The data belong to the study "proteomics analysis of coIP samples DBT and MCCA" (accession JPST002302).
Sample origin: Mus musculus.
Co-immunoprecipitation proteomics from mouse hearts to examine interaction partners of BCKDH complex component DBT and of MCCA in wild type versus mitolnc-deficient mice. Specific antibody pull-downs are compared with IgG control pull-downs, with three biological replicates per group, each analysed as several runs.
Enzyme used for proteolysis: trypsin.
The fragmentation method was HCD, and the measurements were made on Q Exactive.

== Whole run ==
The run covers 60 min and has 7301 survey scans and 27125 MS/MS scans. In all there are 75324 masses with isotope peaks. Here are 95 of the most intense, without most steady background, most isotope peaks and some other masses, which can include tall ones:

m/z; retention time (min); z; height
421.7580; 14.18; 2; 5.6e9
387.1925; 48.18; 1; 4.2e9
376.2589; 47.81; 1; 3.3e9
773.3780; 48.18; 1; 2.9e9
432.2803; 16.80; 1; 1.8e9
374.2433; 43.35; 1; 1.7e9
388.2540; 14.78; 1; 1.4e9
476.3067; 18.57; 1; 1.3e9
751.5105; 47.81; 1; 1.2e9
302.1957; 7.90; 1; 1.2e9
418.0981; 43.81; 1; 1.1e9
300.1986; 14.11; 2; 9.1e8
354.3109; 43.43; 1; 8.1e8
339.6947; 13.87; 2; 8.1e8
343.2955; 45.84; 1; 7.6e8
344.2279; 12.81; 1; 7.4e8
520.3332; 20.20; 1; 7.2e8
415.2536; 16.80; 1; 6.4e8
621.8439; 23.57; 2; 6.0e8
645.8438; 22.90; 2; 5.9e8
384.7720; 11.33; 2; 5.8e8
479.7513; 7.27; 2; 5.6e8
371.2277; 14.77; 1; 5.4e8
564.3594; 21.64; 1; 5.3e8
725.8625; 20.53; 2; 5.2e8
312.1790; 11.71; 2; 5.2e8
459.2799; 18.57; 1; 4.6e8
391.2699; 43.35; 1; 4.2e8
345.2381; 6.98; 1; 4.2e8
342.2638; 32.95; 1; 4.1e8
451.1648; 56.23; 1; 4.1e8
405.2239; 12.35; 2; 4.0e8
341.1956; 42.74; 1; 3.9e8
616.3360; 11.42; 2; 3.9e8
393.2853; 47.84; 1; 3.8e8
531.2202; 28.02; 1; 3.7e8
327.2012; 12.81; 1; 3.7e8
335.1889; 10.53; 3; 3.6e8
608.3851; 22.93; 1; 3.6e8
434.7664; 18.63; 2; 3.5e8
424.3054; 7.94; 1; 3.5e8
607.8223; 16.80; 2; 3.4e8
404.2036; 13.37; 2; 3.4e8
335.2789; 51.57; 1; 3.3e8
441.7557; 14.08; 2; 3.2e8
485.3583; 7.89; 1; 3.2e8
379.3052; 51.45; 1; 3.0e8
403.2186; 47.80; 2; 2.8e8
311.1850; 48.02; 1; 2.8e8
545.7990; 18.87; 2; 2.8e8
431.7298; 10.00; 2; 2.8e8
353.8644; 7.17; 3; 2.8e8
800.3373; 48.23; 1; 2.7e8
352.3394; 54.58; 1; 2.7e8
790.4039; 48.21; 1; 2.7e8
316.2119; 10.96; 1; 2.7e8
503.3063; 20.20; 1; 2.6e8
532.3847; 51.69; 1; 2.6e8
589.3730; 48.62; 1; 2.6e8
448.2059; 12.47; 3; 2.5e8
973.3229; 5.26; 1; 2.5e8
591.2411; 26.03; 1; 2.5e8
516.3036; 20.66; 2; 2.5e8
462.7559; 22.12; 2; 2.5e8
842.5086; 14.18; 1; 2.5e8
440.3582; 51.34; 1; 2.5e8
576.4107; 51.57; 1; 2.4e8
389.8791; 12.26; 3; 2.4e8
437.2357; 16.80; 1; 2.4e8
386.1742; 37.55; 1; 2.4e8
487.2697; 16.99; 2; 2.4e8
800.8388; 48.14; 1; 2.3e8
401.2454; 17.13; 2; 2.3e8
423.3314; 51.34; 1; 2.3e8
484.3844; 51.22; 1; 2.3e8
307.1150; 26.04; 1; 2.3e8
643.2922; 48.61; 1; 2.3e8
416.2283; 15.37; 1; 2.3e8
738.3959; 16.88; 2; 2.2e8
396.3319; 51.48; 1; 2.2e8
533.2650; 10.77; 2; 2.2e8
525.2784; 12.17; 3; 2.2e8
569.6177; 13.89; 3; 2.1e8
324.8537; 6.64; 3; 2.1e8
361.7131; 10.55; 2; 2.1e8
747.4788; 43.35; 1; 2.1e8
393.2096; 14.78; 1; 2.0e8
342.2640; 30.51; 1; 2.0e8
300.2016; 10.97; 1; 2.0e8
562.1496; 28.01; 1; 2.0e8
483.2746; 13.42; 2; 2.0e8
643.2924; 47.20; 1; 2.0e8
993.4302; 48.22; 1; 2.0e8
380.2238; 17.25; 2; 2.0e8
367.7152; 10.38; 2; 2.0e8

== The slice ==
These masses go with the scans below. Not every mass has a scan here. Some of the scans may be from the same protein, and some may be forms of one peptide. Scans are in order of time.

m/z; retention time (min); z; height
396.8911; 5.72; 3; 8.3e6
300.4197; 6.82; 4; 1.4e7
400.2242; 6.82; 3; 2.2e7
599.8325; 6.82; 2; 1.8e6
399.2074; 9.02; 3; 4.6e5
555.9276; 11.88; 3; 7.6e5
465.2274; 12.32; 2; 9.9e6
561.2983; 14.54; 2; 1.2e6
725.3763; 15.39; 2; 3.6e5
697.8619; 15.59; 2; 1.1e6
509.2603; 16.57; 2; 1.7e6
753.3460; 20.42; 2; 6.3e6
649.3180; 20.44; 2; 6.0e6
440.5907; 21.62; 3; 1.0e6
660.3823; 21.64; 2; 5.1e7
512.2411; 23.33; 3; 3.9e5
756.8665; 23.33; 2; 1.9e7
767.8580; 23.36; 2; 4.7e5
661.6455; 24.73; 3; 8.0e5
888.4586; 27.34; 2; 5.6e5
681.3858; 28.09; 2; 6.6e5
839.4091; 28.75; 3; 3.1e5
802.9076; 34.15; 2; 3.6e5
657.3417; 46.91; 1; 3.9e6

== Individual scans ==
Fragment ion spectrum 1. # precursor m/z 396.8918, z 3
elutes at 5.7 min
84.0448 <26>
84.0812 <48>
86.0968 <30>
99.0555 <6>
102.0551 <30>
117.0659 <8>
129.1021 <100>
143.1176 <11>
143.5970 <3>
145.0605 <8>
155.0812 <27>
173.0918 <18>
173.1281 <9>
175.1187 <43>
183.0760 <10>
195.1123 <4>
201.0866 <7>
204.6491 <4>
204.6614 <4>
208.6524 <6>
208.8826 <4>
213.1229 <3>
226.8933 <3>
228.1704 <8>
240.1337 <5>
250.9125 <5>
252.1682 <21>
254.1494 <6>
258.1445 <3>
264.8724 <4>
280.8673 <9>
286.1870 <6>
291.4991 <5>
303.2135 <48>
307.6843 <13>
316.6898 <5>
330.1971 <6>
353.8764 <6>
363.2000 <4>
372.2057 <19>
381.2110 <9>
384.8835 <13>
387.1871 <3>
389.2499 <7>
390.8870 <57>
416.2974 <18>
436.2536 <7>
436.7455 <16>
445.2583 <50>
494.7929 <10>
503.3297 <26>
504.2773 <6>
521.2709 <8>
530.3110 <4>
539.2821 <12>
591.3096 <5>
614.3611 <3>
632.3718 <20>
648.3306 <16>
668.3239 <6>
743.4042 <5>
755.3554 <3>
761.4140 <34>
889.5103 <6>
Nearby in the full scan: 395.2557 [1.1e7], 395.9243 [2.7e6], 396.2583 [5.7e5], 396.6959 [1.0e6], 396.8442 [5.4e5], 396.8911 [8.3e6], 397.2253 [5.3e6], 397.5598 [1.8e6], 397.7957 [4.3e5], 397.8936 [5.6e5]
Match: EAVKEESIKR
How sure: high
Peak assignments: [(175.1187, "y1"), (303.2135, "y2"), (416.2974, "y3"), (208.6524, "y3²⁺"), (503.3297, "y4"), (252.1682, "y4²⁺"), (632.3718, "y5"), (316.6898, "y5²⁺"), (761.4140, "y6"), (381.2110, "y6²⁺"), (889.5103, "y7"), (445.2583, "y7²⁺"), (494.7929, "y8²⁺"), (330.1971, "y8³⁺"), (530.3110, "y9²⁺"), (353.8764, "y9³⁺"), (201.0866, "b2"), (387.1871, "b7²⁺"), (286.1870, "y2-NH3"), (143.5970, "y2-NH3²⁺"), (614.3611, "y5-H2O"), (307.6843, "y5-H2O²⁺"), (743.4042, "y6-H2O"), (372.2057, "y6-H2O²⁺"), (436.2536, "y7-H2O²⁺"), (436.7455, "y7-NH3²⁺"), (183.0760, "b2-H2O"), (539.2821, "b5-H2O"), (668.3239, "b6-H2O"), (755.3554, "b7-H2O"), (102.0551, "a1"), (173.0918, "a2"), (390.8870, "precursor-H2O³⁺"), (228.1704, "internal-VK"), (240.1337, "internal-KE-H2O"), (258.1445, "internal-KE"), (84.0448, "immonium E-H2O"), (84.0812, "immonium K-NH3"), (86.0968, "immonium L/I")]

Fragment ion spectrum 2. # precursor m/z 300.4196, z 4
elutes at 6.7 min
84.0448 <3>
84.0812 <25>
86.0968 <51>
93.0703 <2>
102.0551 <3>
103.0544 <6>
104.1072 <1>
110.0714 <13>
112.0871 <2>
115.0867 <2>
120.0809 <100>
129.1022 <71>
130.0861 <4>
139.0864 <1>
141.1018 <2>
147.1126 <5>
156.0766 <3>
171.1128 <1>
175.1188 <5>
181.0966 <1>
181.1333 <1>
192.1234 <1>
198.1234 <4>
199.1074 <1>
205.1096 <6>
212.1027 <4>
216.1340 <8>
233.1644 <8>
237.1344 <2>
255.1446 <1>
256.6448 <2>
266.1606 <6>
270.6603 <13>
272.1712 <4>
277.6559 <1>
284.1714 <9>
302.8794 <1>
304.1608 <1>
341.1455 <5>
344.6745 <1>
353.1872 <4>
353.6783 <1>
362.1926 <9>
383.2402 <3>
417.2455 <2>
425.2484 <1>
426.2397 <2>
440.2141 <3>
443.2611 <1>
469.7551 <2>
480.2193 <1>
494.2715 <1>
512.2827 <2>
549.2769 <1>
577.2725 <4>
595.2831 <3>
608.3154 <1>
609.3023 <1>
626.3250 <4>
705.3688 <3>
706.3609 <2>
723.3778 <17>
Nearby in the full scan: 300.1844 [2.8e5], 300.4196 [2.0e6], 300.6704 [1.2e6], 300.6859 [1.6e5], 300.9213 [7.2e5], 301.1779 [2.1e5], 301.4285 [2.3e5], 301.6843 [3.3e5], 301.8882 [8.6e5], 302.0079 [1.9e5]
Match: FISKPNEVHK
How sure: high
Peak assignments: [(147.1126, "y1"), (284.1714, "y2"), (383.2402, "y3"), (192.1234, "y3²⁺"), (512.2827, "y4"), (256.6448, "y4²⁺"), (626.3250, "y5"), (723.3778, "y6"), (362.1926, "y6²⁺"), (426.2397, "y7²⁺"), (469.7551, "y8²⁺"), (129.1022, "y1-H2O"), (130.0861, "y1-NH3"), (266.1606, "y2-H2O"), (494.2715, "y4-H2O"), (608.3154, "y5-H2O"), (609.3023, "y5-NH3"), (705.3688, "y6-H2O"), (353.1872, "y6-H2O²⁺"), (353.6783, "y6-NH3²⁺"), (233.1644, "a2"), (198.1234, "internal-SK-H2O"), (212.1027, "internal-PN"), (216.1340, "internal-SK"), (237.1344, "internal-VH"), (341.1455, "internal-PNE"), (440.2141, "internal-PNEV"), (480.2193, "internal-NEVH"), (577.2725, "internal-PNEVH"), (84.0448, "immonium E-H2O"), (84.0812, "immonium K-NH3"), (86.0968, "immonium L/I"), (102.0551, "immonium E"), (110.0714, "immonium H"), (120.0809, "immonium F")]

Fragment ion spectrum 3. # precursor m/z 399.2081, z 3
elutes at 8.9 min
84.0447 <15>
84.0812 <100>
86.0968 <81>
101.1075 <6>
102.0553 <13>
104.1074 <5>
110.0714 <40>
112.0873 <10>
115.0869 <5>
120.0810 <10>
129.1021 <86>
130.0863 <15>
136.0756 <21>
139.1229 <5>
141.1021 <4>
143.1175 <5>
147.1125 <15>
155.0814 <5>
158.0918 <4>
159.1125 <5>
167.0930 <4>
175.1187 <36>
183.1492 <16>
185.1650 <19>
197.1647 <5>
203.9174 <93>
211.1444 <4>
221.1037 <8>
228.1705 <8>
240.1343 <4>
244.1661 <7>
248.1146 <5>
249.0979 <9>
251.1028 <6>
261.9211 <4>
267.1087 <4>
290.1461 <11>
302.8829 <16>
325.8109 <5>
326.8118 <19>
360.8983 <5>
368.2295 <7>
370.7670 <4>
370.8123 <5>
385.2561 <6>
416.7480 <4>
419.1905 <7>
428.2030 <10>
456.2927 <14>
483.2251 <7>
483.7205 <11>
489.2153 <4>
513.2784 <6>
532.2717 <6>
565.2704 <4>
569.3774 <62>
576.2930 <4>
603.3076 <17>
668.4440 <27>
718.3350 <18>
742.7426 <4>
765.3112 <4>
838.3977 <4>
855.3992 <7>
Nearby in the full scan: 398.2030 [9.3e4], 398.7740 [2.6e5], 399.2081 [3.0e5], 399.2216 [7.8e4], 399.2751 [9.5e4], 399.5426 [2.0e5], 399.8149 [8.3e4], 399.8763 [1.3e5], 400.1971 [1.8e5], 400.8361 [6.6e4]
Match: VIQHN(deam)ALEDR
How sure: high
Peak assignments: [(175.1187, "y1"), (290.1461, "y2"), (419.1905, "y3"), (532.2717, "y4"), (603.3076, "y5"), (718.3350, "y6"), (855.3992, "y7"), (428.2030, "y7²⁺"), (158.0918, "y1-NH3"), (483.2251, "y8-H2O²⁺"), (483.7205, "y8-NH3²⁺"), (185.1650, "a2"), (84.0447, "immonium E-H2O"), (86.0968, "immonium L/I"), (102.0553, "immonium E"), (110.0714, "immonium H"), (112.0873, "immonium R-NH3")]

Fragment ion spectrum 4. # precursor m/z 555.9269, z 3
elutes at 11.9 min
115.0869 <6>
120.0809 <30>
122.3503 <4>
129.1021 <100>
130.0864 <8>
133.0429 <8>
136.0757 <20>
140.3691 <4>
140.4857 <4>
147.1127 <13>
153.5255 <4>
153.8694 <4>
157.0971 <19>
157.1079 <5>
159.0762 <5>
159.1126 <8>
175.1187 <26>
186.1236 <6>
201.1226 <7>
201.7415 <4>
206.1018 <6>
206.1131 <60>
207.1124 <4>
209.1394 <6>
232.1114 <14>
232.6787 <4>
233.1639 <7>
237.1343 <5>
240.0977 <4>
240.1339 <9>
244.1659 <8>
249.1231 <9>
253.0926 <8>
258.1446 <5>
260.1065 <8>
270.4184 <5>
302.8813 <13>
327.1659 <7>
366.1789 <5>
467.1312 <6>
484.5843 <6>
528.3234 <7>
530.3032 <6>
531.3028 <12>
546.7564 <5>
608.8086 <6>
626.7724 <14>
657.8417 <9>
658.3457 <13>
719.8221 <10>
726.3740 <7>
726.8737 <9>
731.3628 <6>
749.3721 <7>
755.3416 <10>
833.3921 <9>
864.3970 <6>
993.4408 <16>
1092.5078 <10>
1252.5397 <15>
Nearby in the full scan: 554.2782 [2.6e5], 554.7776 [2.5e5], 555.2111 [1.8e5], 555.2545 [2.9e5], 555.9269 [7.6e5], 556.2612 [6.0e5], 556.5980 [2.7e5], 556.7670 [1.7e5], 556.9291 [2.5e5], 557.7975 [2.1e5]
Match: GVASVC(cam)VEDW(diox)NNRK
How sure: fairly high
Peak assignments: [(147.1127, "y1"), (531.3028, "y4"), (749.3721, "y5"), (864.3970, "y6"), (993.4408, "y7"), (1092.5078, "y8"), (546.7564, "y8²⁺"), (1252.5397, "y9"), (626.7724, "y9²⁺"), (719.8221, "y11²⁺"), (755.3416, "y12²⁺"), (157.0971, "b2"), (130.0864, "y1-NH3"), (129.1021, "a2"), (833.3921, "precursor²⁺"), (240.1339, "internal-VAS-H2O"), (258.1446, "internal-VAS"), (133.0429, "immonium C(cam)")]

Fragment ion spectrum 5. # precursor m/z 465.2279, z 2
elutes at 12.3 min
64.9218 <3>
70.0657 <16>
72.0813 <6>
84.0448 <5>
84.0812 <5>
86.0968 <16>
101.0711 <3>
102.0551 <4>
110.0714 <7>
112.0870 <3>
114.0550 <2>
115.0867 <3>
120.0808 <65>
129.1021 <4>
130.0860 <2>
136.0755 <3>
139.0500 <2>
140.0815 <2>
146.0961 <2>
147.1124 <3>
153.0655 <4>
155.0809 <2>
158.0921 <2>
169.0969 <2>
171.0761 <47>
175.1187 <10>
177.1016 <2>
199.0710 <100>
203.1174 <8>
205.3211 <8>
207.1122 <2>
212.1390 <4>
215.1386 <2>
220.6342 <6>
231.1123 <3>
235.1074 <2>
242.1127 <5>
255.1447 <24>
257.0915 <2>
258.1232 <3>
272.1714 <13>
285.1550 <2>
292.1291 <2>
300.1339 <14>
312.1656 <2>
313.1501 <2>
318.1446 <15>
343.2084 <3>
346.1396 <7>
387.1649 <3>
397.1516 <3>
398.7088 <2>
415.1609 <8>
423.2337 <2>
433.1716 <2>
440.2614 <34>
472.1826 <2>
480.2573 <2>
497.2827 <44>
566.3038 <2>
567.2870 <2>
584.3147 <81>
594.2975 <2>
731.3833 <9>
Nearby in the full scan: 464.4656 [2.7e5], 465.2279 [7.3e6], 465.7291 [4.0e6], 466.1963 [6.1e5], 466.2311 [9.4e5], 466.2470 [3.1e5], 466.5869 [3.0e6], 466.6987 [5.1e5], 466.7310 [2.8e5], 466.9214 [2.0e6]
Match: (+26)-DGFSGPAPR
How sure: fairly high
Peak assignments: [(175.1187, "y1"), (272.1714, "y2"), (343.2084, "y3"), (440.2614, "y4"), (220.6342, "y4²⁺"), (497.2827, "y5"), (584.3147, "y6"), (731.3833, "y7"), (199.0710, "b2"), (346.1396, "b3"), (433.1716, "b4"), (158.0921, "y1-NH3"), (255.1447, "y2-NH3"), (423.2337, "y4-NH3"), (480.2573, "y5-NH3"), (566.3038, "y6-H2O"), (567.2870, "y6-NH3"), (415.1609, "b4-H2O"), (472.1826, "b5-H2O"), (114.0550, "a1"), (171.0761, "a2"), (318.1446, "a3"), (155.0809, "internal-GP"), (169.0969, "internal-PA"), (207.1122, "internal-FS-CO"), (235.1074, "internal-FS"), (242.1127, "internal-SGP"), (292.1291, "internal-GFS"), (313.1501, "internal-SGPA"), (70.0657, "immonium P"), (112.0870, "immonium R-NH3"), (120.0808, "immonium F")]

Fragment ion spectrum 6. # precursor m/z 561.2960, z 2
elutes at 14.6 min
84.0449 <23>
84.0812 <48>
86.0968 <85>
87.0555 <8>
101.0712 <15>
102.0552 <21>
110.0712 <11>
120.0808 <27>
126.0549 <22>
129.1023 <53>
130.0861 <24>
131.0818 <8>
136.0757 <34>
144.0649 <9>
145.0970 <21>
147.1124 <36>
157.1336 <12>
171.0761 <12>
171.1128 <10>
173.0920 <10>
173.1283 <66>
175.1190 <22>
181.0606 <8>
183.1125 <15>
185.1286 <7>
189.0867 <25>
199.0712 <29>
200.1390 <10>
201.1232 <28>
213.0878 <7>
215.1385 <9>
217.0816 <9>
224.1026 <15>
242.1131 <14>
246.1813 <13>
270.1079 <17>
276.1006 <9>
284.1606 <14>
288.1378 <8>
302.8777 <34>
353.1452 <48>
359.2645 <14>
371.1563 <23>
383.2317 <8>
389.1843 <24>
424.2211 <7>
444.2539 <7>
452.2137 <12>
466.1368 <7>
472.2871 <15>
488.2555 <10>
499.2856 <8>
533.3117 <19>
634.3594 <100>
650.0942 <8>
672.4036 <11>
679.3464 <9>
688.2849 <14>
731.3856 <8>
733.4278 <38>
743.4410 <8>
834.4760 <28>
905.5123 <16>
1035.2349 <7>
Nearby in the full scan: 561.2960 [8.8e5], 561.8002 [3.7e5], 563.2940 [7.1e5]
Match: ESATVTC(pam)LVK
How sure: fairly high
Peak assignments: [(147.1124, "y1"), (246.1813, "y2"), (359.2645, "y3"), (533.3117, "y4"), (634.3594, "y5"), (733.4278, "y6"), (834.4760, "y7"), (905.5123, "y8"), (217.0816, "b2"), (129.1023, "y1-H2O"), (130.0861, "y1-NH3"), (444.2539, "y8-H2O²⁺"), (199.0712, "b2-H2O"), (270.1079, "b3-H2O"), (371.1563, "b4-H2O"), (102.0552, "a1"), (189.0867, "a2"), (389.1843, "internal-TC(pam)L"), (488.2555, "internal-VTC(pam)L"), (84.0449, "immonium E-H2O"), (84.0812, "immonium K-NH3"), (86.0968, "immonium L/I")]

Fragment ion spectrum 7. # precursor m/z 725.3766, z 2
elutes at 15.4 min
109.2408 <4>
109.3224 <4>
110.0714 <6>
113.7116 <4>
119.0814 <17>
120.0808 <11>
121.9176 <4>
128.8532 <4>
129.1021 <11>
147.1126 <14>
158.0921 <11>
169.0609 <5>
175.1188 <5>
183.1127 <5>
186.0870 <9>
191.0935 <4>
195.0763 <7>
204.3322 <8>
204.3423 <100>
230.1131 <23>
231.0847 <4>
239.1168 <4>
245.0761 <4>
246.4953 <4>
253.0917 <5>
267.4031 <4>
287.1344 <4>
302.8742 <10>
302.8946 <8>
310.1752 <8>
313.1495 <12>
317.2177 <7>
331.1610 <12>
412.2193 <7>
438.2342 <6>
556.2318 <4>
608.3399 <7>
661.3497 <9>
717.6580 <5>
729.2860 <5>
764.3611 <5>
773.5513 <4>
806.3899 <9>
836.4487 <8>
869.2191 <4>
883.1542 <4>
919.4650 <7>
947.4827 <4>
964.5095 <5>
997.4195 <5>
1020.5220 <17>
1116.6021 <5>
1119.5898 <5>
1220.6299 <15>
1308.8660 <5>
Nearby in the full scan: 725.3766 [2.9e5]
Match: TQTVTISDTAN(deam)AVK
How sure: fairly high
Peak assignments: [(147.1126, "y1"), (317.2177, "y3"), (806.3899, "y8"), (919.4650, "y9"), (1020.5220, "y10"), (1119.5898, "y11"), (1220.6299, "y12"), (230.1131, "b2"), (331.1610, "b3"), (129.1021, "y1-H2O"), (313.1495, "b3-H2O"), (412.2193, "b4-H2O")]

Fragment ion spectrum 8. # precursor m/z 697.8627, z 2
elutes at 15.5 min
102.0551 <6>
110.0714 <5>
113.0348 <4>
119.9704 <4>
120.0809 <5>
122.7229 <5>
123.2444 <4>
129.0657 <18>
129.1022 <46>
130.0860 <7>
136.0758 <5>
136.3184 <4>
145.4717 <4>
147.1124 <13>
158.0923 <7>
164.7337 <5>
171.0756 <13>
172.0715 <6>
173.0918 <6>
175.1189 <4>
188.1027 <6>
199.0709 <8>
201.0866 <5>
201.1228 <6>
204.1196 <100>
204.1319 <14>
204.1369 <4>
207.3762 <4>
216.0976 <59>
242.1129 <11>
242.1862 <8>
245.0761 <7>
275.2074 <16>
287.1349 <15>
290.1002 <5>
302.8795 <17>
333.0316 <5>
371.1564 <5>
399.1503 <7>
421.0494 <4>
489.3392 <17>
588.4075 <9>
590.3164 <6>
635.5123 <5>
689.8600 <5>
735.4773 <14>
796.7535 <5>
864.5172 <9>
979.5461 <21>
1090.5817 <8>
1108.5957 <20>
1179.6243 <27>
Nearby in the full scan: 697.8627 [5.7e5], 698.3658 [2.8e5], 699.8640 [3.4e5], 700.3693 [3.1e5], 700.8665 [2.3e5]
Match: no confident match

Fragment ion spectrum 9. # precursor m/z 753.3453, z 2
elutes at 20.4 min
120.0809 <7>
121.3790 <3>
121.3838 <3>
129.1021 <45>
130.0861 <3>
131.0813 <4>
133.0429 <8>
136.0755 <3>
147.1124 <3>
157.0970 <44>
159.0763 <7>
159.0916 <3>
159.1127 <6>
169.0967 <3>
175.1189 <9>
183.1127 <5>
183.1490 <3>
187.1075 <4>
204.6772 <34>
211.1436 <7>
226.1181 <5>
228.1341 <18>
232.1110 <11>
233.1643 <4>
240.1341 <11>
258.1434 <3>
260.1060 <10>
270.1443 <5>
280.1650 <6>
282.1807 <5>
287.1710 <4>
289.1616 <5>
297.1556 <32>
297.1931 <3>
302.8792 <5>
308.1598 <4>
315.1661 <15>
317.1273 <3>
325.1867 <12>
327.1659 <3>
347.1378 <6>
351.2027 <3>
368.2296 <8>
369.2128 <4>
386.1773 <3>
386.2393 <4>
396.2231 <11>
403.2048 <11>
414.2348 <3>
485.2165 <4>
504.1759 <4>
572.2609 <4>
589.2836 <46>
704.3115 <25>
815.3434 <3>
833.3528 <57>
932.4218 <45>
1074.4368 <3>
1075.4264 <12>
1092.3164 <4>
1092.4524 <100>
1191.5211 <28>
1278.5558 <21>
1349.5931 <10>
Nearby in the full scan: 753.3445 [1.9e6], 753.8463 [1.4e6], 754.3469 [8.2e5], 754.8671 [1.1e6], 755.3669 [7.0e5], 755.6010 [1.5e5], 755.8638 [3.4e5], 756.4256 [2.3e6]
Compared with scan 4, this peptide measures about 160.08 Da lighter. Shared peaks include that scan's b2. Moved by the same mass: that scan's y5 to 589.2836 (y4 here), y6 to 704.3115 (y5 here), y7 to 833.3528 (y6 here), y8 to 932.4218 (y7 here), y9 to 1092.4524 (y8 here).
Match: GVASVC(cam)VEDWNNR
How sure: high
Peak assignments: [(175.1189, "y1"), (289.1616, "y2"), (403.2048, "y3"), (589.2836, "y4"), (704.3115, "y5"), (833.3528, "y6"), (932.4218, "y7"), (1092.4524, "y8"), (1191.5211, "y9"), (1278.5558, "y10"), (1349.5931, "y11"), (157.0970, "b2"), (228.1341, "b3"), (315.1661, "b4"), (414.2348, "b5"), (386.1773, "y3-NH3"), (572.2609, "y4-NH3"), (815.3434, "y6-H2O"), (1074.4368, "y8-H2O"), (1075.4264, "y8-NH3"), (297.1556, "b4-H2O"), (396.2231, "b5-H2O"), (129.1021, "a2"), (287.1710, "a4"), (386.2393, "a5"), (131.0813, "internal-AS-CO"), (159.0763, "internal-AS"), (159.1127, "internal-SV-CO"), (169.0967, "internal-SV-H2O"), (187.1075, "internal-SV"), (232.1110, "internal-VC(cam)-CO"), (240.1341, "internal-VAS-H2O"), (258.1434, "internal-VAS"), (260.1060, "internal-VC(cam)"), (347.1378, "internal-SVC(cam)"), (504.1759, "internal-C(cam)VED"), (133.0429, "immonium C(cam)"), (159.0916, "immonium W")]

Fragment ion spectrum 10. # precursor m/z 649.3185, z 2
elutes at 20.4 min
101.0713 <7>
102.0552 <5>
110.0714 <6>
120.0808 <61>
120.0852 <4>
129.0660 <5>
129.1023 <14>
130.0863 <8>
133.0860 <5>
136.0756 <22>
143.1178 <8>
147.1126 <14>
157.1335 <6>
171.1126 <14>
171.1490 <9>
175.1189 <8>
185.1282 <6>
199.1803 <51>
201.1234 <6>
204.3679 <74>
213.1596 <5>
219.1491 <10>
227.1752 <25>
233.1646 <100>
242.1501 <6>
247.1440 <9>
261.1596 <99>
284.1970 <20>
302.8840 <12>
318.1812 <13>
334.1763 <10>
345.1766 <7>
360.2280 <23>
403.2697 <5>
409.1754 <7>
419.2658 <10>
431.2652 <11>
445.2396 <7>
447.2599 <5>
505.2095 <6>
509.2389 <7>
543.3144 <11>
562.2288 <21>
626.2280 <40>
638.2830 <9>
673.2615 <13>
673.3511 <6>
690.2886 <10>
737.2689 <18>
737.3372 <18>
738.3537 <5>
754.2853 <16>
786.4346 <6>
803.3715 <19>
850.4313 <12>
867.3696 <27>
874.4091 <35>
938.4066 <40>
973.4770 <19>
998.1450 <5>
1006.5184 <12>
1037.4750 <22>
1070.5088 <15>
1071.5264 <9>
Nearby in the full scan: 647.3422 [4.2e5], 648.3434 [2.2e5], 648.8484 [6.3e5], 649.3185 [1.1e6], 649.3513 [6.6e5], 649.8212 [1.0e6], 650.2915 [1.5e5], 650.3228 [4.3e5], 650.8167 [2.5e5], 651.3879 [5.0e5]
Match: LFVALQGC(cam)M(ox)DK
How sure: high
Peak assignments: [(147.1126, "y1"), (409.1754, "y3"), (626.2280, "y5"), (754.2853, "y6"), (867.3696, "y7"), (938.4066, "y8"), (1037.4750, "y9"), (261.1596, "b2"), (360.2280, "b3"), (431.2652, "b4"), (129.1023, "y1-H2O"), (130.0863, "y1-NH3"), (345.1766, "y3-CH4SO"), (505.2095, "y4-CH4SO"), (562.2288, "y5-CH4SO"), (690.2886, "y6-CH4SO"), (803.3715, "y7-CH4SO"), (874.4091, "y8-CH4SO"), (973.4770, "y9-CH4SO"), (233.1646, "a2"), (403.2697, "a4"), (143.1178, "internal-VA-CO"), (157.1335, "internal-AL-CO"), (171.1126, "internal-VA"), (185.1282, "internal-AL"), (219.1491, "internal-FV-CO"), (242.1501, "internal-LQ"), (247.1440, "internal-FV"), (318.1812, "internal-FVA"), (101.0713, "immonium Q"), (120.0808, "immonium F")]
Likely also present: ILGYIVEM(ox)QSK/2 at m/z 648.85, with b2 227.1752, b3 284.1970, b4 447.2599, y4 509.2389, y5 638.2830, y7 850.4313

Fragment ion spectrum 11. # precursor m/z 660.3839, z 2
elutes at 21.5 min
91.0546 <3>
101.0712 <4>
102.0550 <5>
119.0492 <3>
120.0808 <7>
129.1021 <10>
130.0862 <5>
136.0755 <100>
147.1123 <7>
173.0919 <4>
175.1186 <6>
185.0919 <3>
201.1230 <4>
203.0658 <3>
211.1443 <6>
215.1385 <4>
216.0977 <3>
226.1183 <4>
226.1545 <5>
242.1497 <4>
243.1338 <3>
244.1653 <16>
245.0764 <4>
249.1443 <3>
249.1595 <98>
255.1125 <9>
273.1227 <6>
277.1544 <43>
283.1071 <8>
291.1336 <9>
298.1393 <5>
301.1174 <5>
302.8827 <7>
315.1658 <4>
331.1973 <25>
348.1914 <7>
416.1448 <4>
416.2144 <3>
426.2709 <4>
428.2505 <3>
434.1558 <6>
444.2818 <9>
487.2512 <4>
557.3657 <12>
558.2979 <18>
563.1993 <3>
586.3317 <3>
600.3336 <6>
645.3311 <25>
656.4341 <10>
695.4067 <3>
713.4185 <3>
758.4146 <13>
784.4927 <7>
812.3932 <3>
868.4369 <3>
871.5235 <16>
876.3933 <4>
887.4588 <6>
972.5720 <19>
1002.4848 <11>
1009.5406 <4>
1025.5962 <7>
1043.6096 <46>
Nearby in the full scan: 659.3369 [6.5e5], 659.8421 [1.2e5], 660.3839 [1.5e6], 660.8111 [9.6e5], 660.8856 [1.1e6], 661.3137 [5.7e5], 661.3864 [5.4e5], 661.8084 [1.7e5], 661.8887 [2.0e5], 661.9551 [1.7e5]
Match: YLATSQVLLSPK
How sure: high
Peak assignments: [(147.1123, "y1"), (244.1653, "y2"), (331.1973, "y3"), (444.2818, "y4"), (557.3657, "y5"), (656.4341, "y6"), (784.4927, "y7"), (871.5235, "y8"), (972.5720, "y9"), (1043.6096, "y10"), (277.1544, "b2"), (348.1914, "b3"), (129.1021, "y1-H2O"), (130.0862, "y1-NH3"), (226.1545, "y2-H2O"), (426.2709, "y4-H2O"), (1025.5962, "y10-H2O"), (249.1595, "a2"), (173.0919, "internal-AT"), (185.0919, "internal-SP"), (201.1230, "internal-LS"), (216.0977, "internal-SQ"), (315.1658, "internal-SQV"), (416.2144, "internal-TSQV"), (428.2505, "internal-SQVL"), (101.0712, "immonium Q"), (136.0755, "immonium Y")]

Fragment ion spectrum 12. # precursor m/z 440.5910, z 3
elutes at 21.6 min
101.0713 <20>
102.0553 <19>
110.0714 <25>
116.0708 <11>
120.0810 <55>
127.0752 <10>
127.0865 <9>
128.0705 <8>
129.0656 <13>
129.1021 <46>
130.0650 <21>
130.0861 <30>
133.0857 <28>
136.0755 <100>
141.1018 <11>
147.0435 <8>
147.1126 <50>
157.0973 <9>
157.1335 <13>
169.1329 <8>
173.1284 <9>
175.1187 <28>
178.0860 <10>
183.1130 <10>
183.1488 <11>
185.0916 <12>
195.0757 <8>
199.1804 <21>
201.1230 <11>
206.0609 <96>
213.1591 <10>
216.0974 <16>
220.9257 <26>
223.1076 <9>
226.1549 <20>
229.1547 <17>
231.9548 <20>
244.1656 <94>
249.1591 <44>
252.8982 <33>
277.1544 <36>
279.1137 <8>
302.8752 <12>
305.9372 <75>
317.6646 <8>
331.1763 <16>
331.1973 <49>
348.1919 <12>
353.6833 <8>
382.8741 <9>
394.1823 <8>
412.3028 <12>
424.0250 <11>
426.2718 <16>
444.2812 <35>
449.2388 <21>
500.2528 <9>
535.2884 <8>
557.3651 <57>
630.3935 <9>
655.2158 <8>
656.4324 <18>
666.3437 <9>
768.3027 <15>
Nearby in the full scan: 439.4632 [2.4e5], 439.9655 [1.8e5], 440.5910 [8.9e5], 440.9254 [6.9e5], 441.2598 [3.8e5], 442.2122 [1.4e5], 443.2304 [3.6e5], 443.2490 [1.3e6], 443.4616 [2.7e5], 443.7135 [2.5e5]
Same neutral mass as scan 11, at another charge and at about the same time. The peaks in common include that scan's b2, b3, y1, y2, y3, y4, y5 and y6.
Match: YLATSQVLLSPK
How sure: high
Peak assignments: [(147.1126, "y1"), (244.1656, "y2"), (331.1973, "y3"), (444.2812, "y4"), (557.3651, "y5"), (656.4324, "y6"), (277.1544, "b2"), (348.1919, "b3"), (449.2388, "b4"), (129.1021, "y1-H2O"), (130.0861, "y1-NH3"), (226.1549, "y2-H2O"), (157.0973, "y3-H2O²⁺"), (426.2718, "y4-H2O"), (249.1591, "a2"), (101.0713, "immonium Q"), (136.0755, "immonium Y")]

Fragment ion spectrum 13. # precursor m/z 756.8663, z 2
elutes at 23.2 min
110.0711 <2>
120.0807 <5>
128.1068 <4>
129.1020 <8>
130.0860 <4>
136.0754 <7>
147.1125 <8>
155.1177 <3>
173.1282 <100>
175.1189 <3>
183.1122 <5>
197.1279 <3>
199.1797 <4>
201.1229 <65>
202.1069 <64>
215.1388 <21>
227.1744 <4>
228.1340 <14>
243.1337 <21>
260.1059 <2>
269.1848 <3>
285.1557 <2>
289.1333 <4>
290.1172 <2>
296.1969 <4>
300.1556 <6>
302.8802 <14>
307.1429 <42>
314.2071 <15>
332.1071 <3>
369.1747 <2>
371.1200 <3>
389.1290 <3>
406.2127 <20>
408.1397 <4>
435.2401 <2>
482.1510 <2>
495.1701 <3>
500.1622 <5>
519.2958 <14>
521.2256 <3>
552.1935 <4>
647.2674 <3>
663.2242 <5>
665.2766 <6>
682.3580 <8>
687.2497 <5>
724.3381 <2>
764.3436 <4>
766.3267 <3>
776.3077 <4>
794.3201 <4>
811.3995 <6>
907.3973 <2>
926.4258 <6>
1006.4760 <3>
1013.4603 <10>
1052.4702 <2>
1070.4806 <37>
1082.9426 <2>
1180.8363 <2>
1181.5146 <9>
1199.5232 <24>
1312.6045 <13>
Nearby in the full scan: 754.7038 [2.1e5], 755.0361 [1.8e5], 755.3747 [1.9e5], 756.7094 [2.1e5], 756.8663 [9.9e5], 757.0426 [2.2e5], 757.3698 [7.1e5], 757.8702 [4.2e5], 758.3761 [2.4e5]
Match: SILEGSDEYLVC(cam)K
How sure: high
Peak assignments: [(147.1125, "y1"), (307.1429, "y2"), (406.2127, "y3"), (519.2958, "y4"), (682.3580, "y5"), (811.3995, "y6"), (926.4258, "y7"), (1013.4603, "y8"), (1070.4806, "y9"), (1199.5232, "y10"), (1312.6045, "y11"), (201.1229, "b2"), (314.2071, "b3"), (129.1020, "y1-H2O"), (130.0860, "y1-NH3"), (289.1333, "y2-H2O"), (290.1172, "y2-NH3"), (1052.4702, "y9-H2O"), (1181.5146, "y10-H2O"), (183.1122, "b2-H2O"), (296.1969, "b3-H2O"), (173.1282, "a2"), (199.1797, "internal-IL-CO"), (215.1388, "internal-LE-CO"), (227.1744, "internal-IL"), (243.1337, "internal-LE"), (260.1059, "internal-VC(cam)"), (300.1556, "internal-LEG"), (332.1071, "internal-SDE"), (389.1290, "internal-EGSD"), (408.1397, "internal-DEY"), (495.1701, "internal-SDEY"), (521.2256, "internal-DEYL"), (136.0754, "immonium Y")]

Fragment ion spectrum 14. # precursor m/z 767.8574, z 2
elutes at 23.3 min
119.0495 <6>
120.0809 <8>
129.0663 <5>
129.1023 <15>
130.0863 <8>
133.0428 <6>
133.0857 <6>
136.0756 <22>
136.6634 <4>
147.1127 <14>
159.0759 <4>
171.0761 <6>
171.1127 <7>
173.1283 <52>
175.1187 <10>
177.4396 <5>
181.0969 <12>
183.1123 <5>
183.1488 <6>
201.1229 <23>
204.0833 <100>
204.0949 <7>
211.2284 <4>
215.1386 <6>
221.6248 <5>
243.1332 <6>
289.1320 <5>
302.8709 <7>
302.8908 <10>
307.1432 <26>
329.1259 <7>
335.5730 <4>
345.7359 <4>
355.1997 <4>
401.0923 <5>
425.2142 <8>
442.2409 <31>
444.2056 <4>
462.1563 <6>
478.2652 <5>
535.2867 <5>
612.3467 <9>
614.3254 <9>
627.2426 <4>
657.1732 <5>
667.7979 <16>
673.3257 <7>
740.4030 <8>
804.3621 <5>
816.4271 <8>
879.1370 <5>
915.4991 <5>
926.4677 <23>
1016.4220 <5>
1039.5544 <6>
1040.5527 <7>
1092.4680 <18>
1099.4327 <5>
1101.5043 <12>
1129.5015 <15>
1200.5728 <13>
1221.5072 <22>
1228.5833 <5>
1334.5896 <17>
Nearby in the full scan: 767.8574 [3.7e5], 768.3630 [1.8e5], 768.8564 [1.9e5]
Against scan 13, this peptide measures about 21.98 Da heavier. Shared peaks include scan 13's b2, y1 and y2. Moved by the same mass: scan 13's y9 to 1092.4680, y10 to 1221.5072, y11 to 1334.5896.
Match: SILEGSDEYLVC(cam)K with a sodium ion in place of a proton (+21.982 Da); the site is not settled
How sure: fairly high
Peak assignments: [(147.1127, "y1"), (307.1432, "y2"), (1092.4680, "y9"), (1221.5072, "y10"), (1334.5896, "y11"), (667.7979, "y11²⁺"), (201.1229, "b2"), (1016.4220, "b9"), (1129.5015, "b10"), (129.1023, "y1-H2O"), (130.0863, "y1-NH3"), (289.1320, "y2-H2O"), (183.1123, "b2-H2O"), (173.1283, "a2"), (1101.5043, "a10"), (133.0428, "immonium C(cam)"), (136.0756, "immonium Y")]

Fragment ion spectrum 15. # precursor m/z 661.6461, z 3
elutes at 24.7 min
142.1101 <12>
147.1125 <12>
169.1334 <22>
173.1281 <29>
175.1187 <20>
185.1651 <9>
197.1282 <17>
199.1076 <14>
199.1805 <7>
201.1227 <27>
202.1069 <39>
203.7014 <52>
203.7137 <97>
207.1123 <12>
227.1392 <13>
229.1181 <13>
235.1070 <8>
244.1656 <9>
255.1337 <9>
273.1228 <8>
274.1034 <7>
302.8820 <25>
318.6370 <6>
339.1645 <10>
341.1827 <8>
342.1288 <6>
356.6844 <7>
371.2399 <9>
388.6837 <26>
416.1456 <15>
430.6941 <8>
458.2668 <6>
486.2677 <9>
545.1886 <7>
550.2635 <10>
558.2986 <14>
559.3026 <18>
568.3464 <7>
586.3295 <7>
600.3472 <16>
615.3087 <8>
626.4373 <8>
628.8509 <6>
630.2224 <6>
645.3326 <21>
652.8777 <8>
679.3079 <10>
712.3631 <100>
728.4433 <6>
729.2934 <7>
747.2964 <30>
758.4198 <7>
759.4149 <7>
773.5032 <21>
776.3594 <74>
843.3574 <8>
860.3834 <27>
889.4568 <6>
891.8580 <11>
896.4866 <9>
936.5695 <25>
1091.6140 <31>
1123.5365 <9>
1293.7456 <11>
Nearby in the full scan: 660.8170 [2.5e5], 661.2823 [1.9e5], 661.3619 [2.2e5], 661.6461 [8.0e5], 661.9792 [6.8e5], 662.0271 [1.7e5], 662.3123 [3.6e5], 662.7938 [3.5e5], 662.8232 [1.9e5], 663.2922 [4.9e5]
Match: VEM(ox)ENQIYAIPEDIM(ox)R
How sure: high
Peak assignments: [(175.1187, "y1"), (550.2635, "y4"), (679.3079, "y5"), (776.3594, "y6"), (388.6837, "y6²⁺"), (1123.5365, "y9"), (229.1181, "b2"), (747.2964, "b6"), (860.3834, "b7"), (371.2399, "y3-CH4SO"), (486.2677, "y4-CH4SO"), (615.3087, "y5-CH4SO"), (712.3631, "y6-CH4SO"), (356.6844, "y6-CH4SO²⁺"), (896.4866, "y8-CH4SO"), (729.2934, "b6-H2O"), (843.3574, "b7-NH3"), (201.1227, "a2"), (342.1288, "internal-PED")]

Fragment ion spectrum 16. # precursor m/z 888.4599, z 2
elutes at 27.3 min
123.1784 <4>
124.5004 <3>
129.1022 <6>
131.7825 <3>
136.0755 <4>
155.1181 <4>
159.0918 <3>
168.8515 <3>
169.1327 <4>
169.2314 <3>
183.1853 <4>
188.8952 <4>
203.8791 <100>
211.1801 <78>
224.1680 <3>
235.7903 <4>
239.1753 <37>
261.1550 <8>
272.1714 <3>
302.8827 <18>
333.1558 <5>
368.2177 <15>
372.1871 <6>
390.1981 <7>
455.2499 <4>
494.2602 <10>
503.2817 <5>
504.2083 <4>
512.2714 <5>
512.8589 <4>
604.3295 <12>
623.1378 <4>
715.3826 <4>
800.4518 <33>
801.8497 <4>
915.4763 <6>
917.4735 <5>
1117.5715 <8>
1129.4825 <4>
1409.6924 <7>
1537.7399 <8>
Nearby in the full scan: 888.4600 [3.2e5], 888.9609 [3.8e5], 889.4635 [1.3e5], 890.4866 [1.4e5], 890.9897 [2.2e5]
Match: (+26)-LVESGFTTDPVTIENK
How sure: fairly high
Peak assignments: [(261.1550, "y2"), (390.1981, "y3"), (503.2817, "y4"), (604.3295, "y5"), (800.4518, "y7"), (915.4763, "y8"), (1117.5715, "y10"), (1537.7399, "y14"), (239.1753, "b2"), (368.2177, "b3"), (455.2499, "b4"), (512.2714, "b5"), (129.1022, "y1-H2O"), (372.1871, "y3-H2O"), (494.2602, "b5-H2O"), (211.1801, "a2")]

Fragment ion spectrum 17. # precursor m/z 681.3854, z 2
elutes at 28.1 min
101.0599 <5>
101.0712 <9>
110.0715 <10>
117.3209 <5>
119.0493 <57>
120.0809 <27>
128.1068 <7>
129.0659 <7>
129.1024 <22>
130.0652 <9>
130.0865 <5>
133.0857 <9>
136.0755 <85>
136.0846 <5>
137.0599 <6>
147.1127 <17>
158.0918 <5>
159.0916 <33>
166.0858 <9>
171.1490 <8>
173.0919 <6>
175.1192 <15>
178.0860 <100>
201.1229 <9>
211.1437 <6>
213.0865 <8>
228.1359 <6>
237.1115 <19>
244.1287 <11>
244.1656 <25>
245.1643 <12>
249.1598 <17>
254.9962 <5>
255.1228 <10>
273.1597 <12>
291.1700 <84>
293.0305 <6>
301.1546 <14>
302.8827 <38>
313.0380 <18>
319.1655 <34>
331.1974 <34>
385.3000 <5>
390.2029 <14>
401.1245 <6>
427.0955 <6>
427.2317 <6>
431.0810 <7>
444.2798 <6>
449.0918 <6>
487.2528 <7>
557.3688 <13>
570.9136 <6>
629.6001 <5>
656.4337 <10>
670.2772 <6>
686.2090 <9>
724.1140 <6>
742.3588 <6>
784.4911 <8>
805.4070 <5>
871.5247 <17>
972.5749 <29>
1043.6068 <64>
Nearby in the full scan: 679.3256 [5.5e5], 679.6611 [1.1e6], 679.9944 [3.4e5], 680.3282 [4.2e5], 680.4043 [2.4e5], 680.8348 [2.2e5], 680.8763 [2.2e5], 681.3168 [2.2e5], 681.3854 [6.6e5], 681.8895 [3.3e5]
Against scan 11, this peptide measures about 42.00 Da heavier. The peaks in common include that scan's y3, y4, y5, y6, y7, y8, y9 and y10. Shifted by that mass: scan 11's b2 to 319.1655, b3 to 390.2029.
Match: (ac)-YLATSQVLLSPK
How sure: medium
Peak assignments: [(147.1127, "y1"), (244.1656, "y2"), (331.1974, "y3"), (444.2798, "y4"), (557.3688, "y5"), (656.4337, "y6"), (784.4911, "y7"), (871.5247, "y8"), (972.5749, "y9"), (1043.6068, "y10"), (319.1655, "b2"), (390.2029, "b3"), (805.4070, "b7"), (129.1024, "y1-H2O"), (130.0865, "y1-NH3"), (301.1546, "b2-H2O"), (178.0860, "a1"), (291.1700, "a2"), (173.0919, "internal-AT"), (201.1229, "internal-LS"), (228.1359, "internal-QV"), (101.0712, "immonium Q"), (136.0755, "immonium Y")]

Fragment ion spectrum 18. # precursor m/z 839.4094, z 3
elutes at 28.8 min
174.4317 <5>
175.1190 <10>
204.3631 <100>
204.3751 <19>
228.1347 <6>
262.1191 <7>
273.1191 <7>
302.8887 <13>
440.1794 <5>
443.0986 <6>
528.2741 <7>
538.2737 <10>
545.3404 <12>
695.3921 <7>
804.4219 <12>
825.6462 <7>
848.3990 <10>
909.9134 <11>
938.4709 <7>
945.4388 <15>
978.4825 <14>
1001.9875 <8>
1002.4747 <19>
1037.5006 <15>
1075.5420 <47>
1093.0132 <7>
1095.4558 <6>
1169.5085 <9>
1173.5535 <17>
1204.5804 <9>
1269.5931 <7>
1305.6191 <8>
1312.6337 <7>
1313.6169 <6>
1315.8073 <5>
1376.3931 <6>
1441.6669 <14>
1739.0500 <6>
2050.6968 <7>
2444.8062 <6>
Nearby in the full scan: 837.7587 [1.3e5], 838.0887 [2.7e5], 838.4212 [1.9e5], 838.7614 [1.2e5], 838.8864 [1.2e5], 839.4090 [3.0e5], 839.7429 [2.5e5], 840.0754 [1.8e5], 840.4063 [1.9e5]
Match: no peptide assigned

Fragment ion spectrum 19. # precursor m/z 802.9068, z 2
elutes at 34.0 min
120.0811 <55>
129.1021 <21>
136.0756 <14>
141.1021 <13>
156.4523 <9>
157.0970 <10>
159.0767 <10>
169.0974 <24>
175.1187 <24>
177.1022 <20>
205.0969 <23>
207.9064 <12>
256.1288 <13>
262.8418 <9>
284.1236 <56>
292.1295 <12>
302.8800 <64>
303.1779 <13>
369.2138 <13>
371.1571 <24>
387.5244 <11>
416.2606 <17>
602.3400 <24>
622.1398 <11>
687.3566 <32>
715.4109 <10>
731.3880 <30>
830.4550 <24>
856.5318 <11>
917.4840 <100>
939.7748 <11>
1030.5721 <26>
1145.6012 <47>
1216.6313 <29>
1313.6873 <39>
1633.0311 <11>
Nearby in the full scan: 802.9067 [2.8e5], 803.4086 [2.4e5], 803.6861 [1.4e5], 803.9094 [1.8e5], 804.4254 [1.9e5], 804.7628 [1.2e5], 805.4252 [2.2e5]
Match: GFSPADISVQ(deam)WLQR
How sure: high
Peak assignments: [(175.1187, "y1"), (303.1779, "y2"), (416.2606, "y3"), (602.3400, "y4"), (731.3880, "y5"), (830.4550, "y6"), (917.4840, "y7"), (1030.5721, "y8"), (1145.6012, "y9"), (1216.6313, "y10"), (1313.6873, "y11"), (205.0969, "b2"), (292.1295, "b3"), (177.1022, "a2"), (141.1021, "internal-PA-CO"), (169.0974, "internal-PA"), (256.1288, "internal-SPA"), (284.1236, "internal-PAD"), (371.1571, "internal-SPAD"), (120.0811, "immonium F")]

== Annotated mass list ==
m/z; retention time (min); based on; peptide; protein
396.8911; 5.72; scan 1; EAVKEESIKR; Opa1
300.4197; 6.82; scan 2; FISKPNEVHK; Ighm
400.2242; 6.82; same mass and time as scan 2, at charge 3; FISKPNEVHK; Ighm
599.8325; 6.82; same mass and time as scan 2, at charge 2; FISKPNEVHK; Ighm
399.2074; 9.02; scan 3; VIQHN(deam)ALEDR; Opa1
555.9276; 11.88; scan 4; GVASVC(cam)VEDW(diox)NNRK; Ighm
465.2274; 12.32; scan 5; (+26)-DGFSGPAPR; Ighm
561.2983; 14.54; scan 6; ESATVTC(pam)LVK; Ighm
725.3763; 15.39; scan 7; TQTVTISDTAN(deam)AVK; Epb41
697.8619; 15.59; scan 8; no label; -
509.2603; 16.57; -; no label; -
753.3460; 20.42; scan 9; GVASVC(cam)VEDWNNR; Ighm
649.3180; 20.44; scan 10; LFVALQGC(cam)M(ox)DK; Acadvl
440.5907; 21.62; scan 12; YLATSQVLLSPK; Ighm
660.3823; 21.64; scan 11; YLATSQVLLSPK; Ighm
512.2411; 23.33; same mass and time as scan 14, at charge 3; SILEGSDEYLVC(cam)K and a sodium ion in place of a proton (+21.982 Da), position not fixed by the fragments; Ighm
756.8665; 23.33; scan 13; SILEGSDEYLVC(cam)K; Ighm
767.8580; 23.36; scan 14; SILEGSDEYLVC(cam)K + a sodium ion in place of a proton (+21.982 Da) (site open); Ighm
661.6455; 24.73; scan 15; VEM(ox)ENQIYAIPEDIM(ox)R; Hk2
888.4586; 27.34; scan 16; (+26)-LVESGFTTDPVTIENK; Ighm
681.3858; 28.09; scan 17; (ac)-YLATSQVLLSPK (uncertain); Ighm, if the peptide is right
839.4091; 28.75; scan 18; no label; -
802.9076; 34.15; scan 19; GFSPADISVQ(deam)WLQR; Ighm
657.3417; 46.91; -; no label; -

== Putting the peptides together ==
- Scans 1 and 3: 2 peptides of Dynamin-like GTPase OPA1, mitochondrial (Opa1, P58281). These scans cover residues 702-711 and 724-733 of its 960 residues.
- Scans 2, 4, 5, 6, 9, 11, 12, 13, 14, 16 and 19: 9 peptides of Immunoglobulin heavy constant mu (Ighm, P01872). These scans cover residues 65-89, 121-129, 155-170, 287-300, 318-327 and 346-369 of its 454 residues. Scan 17 may belong here too.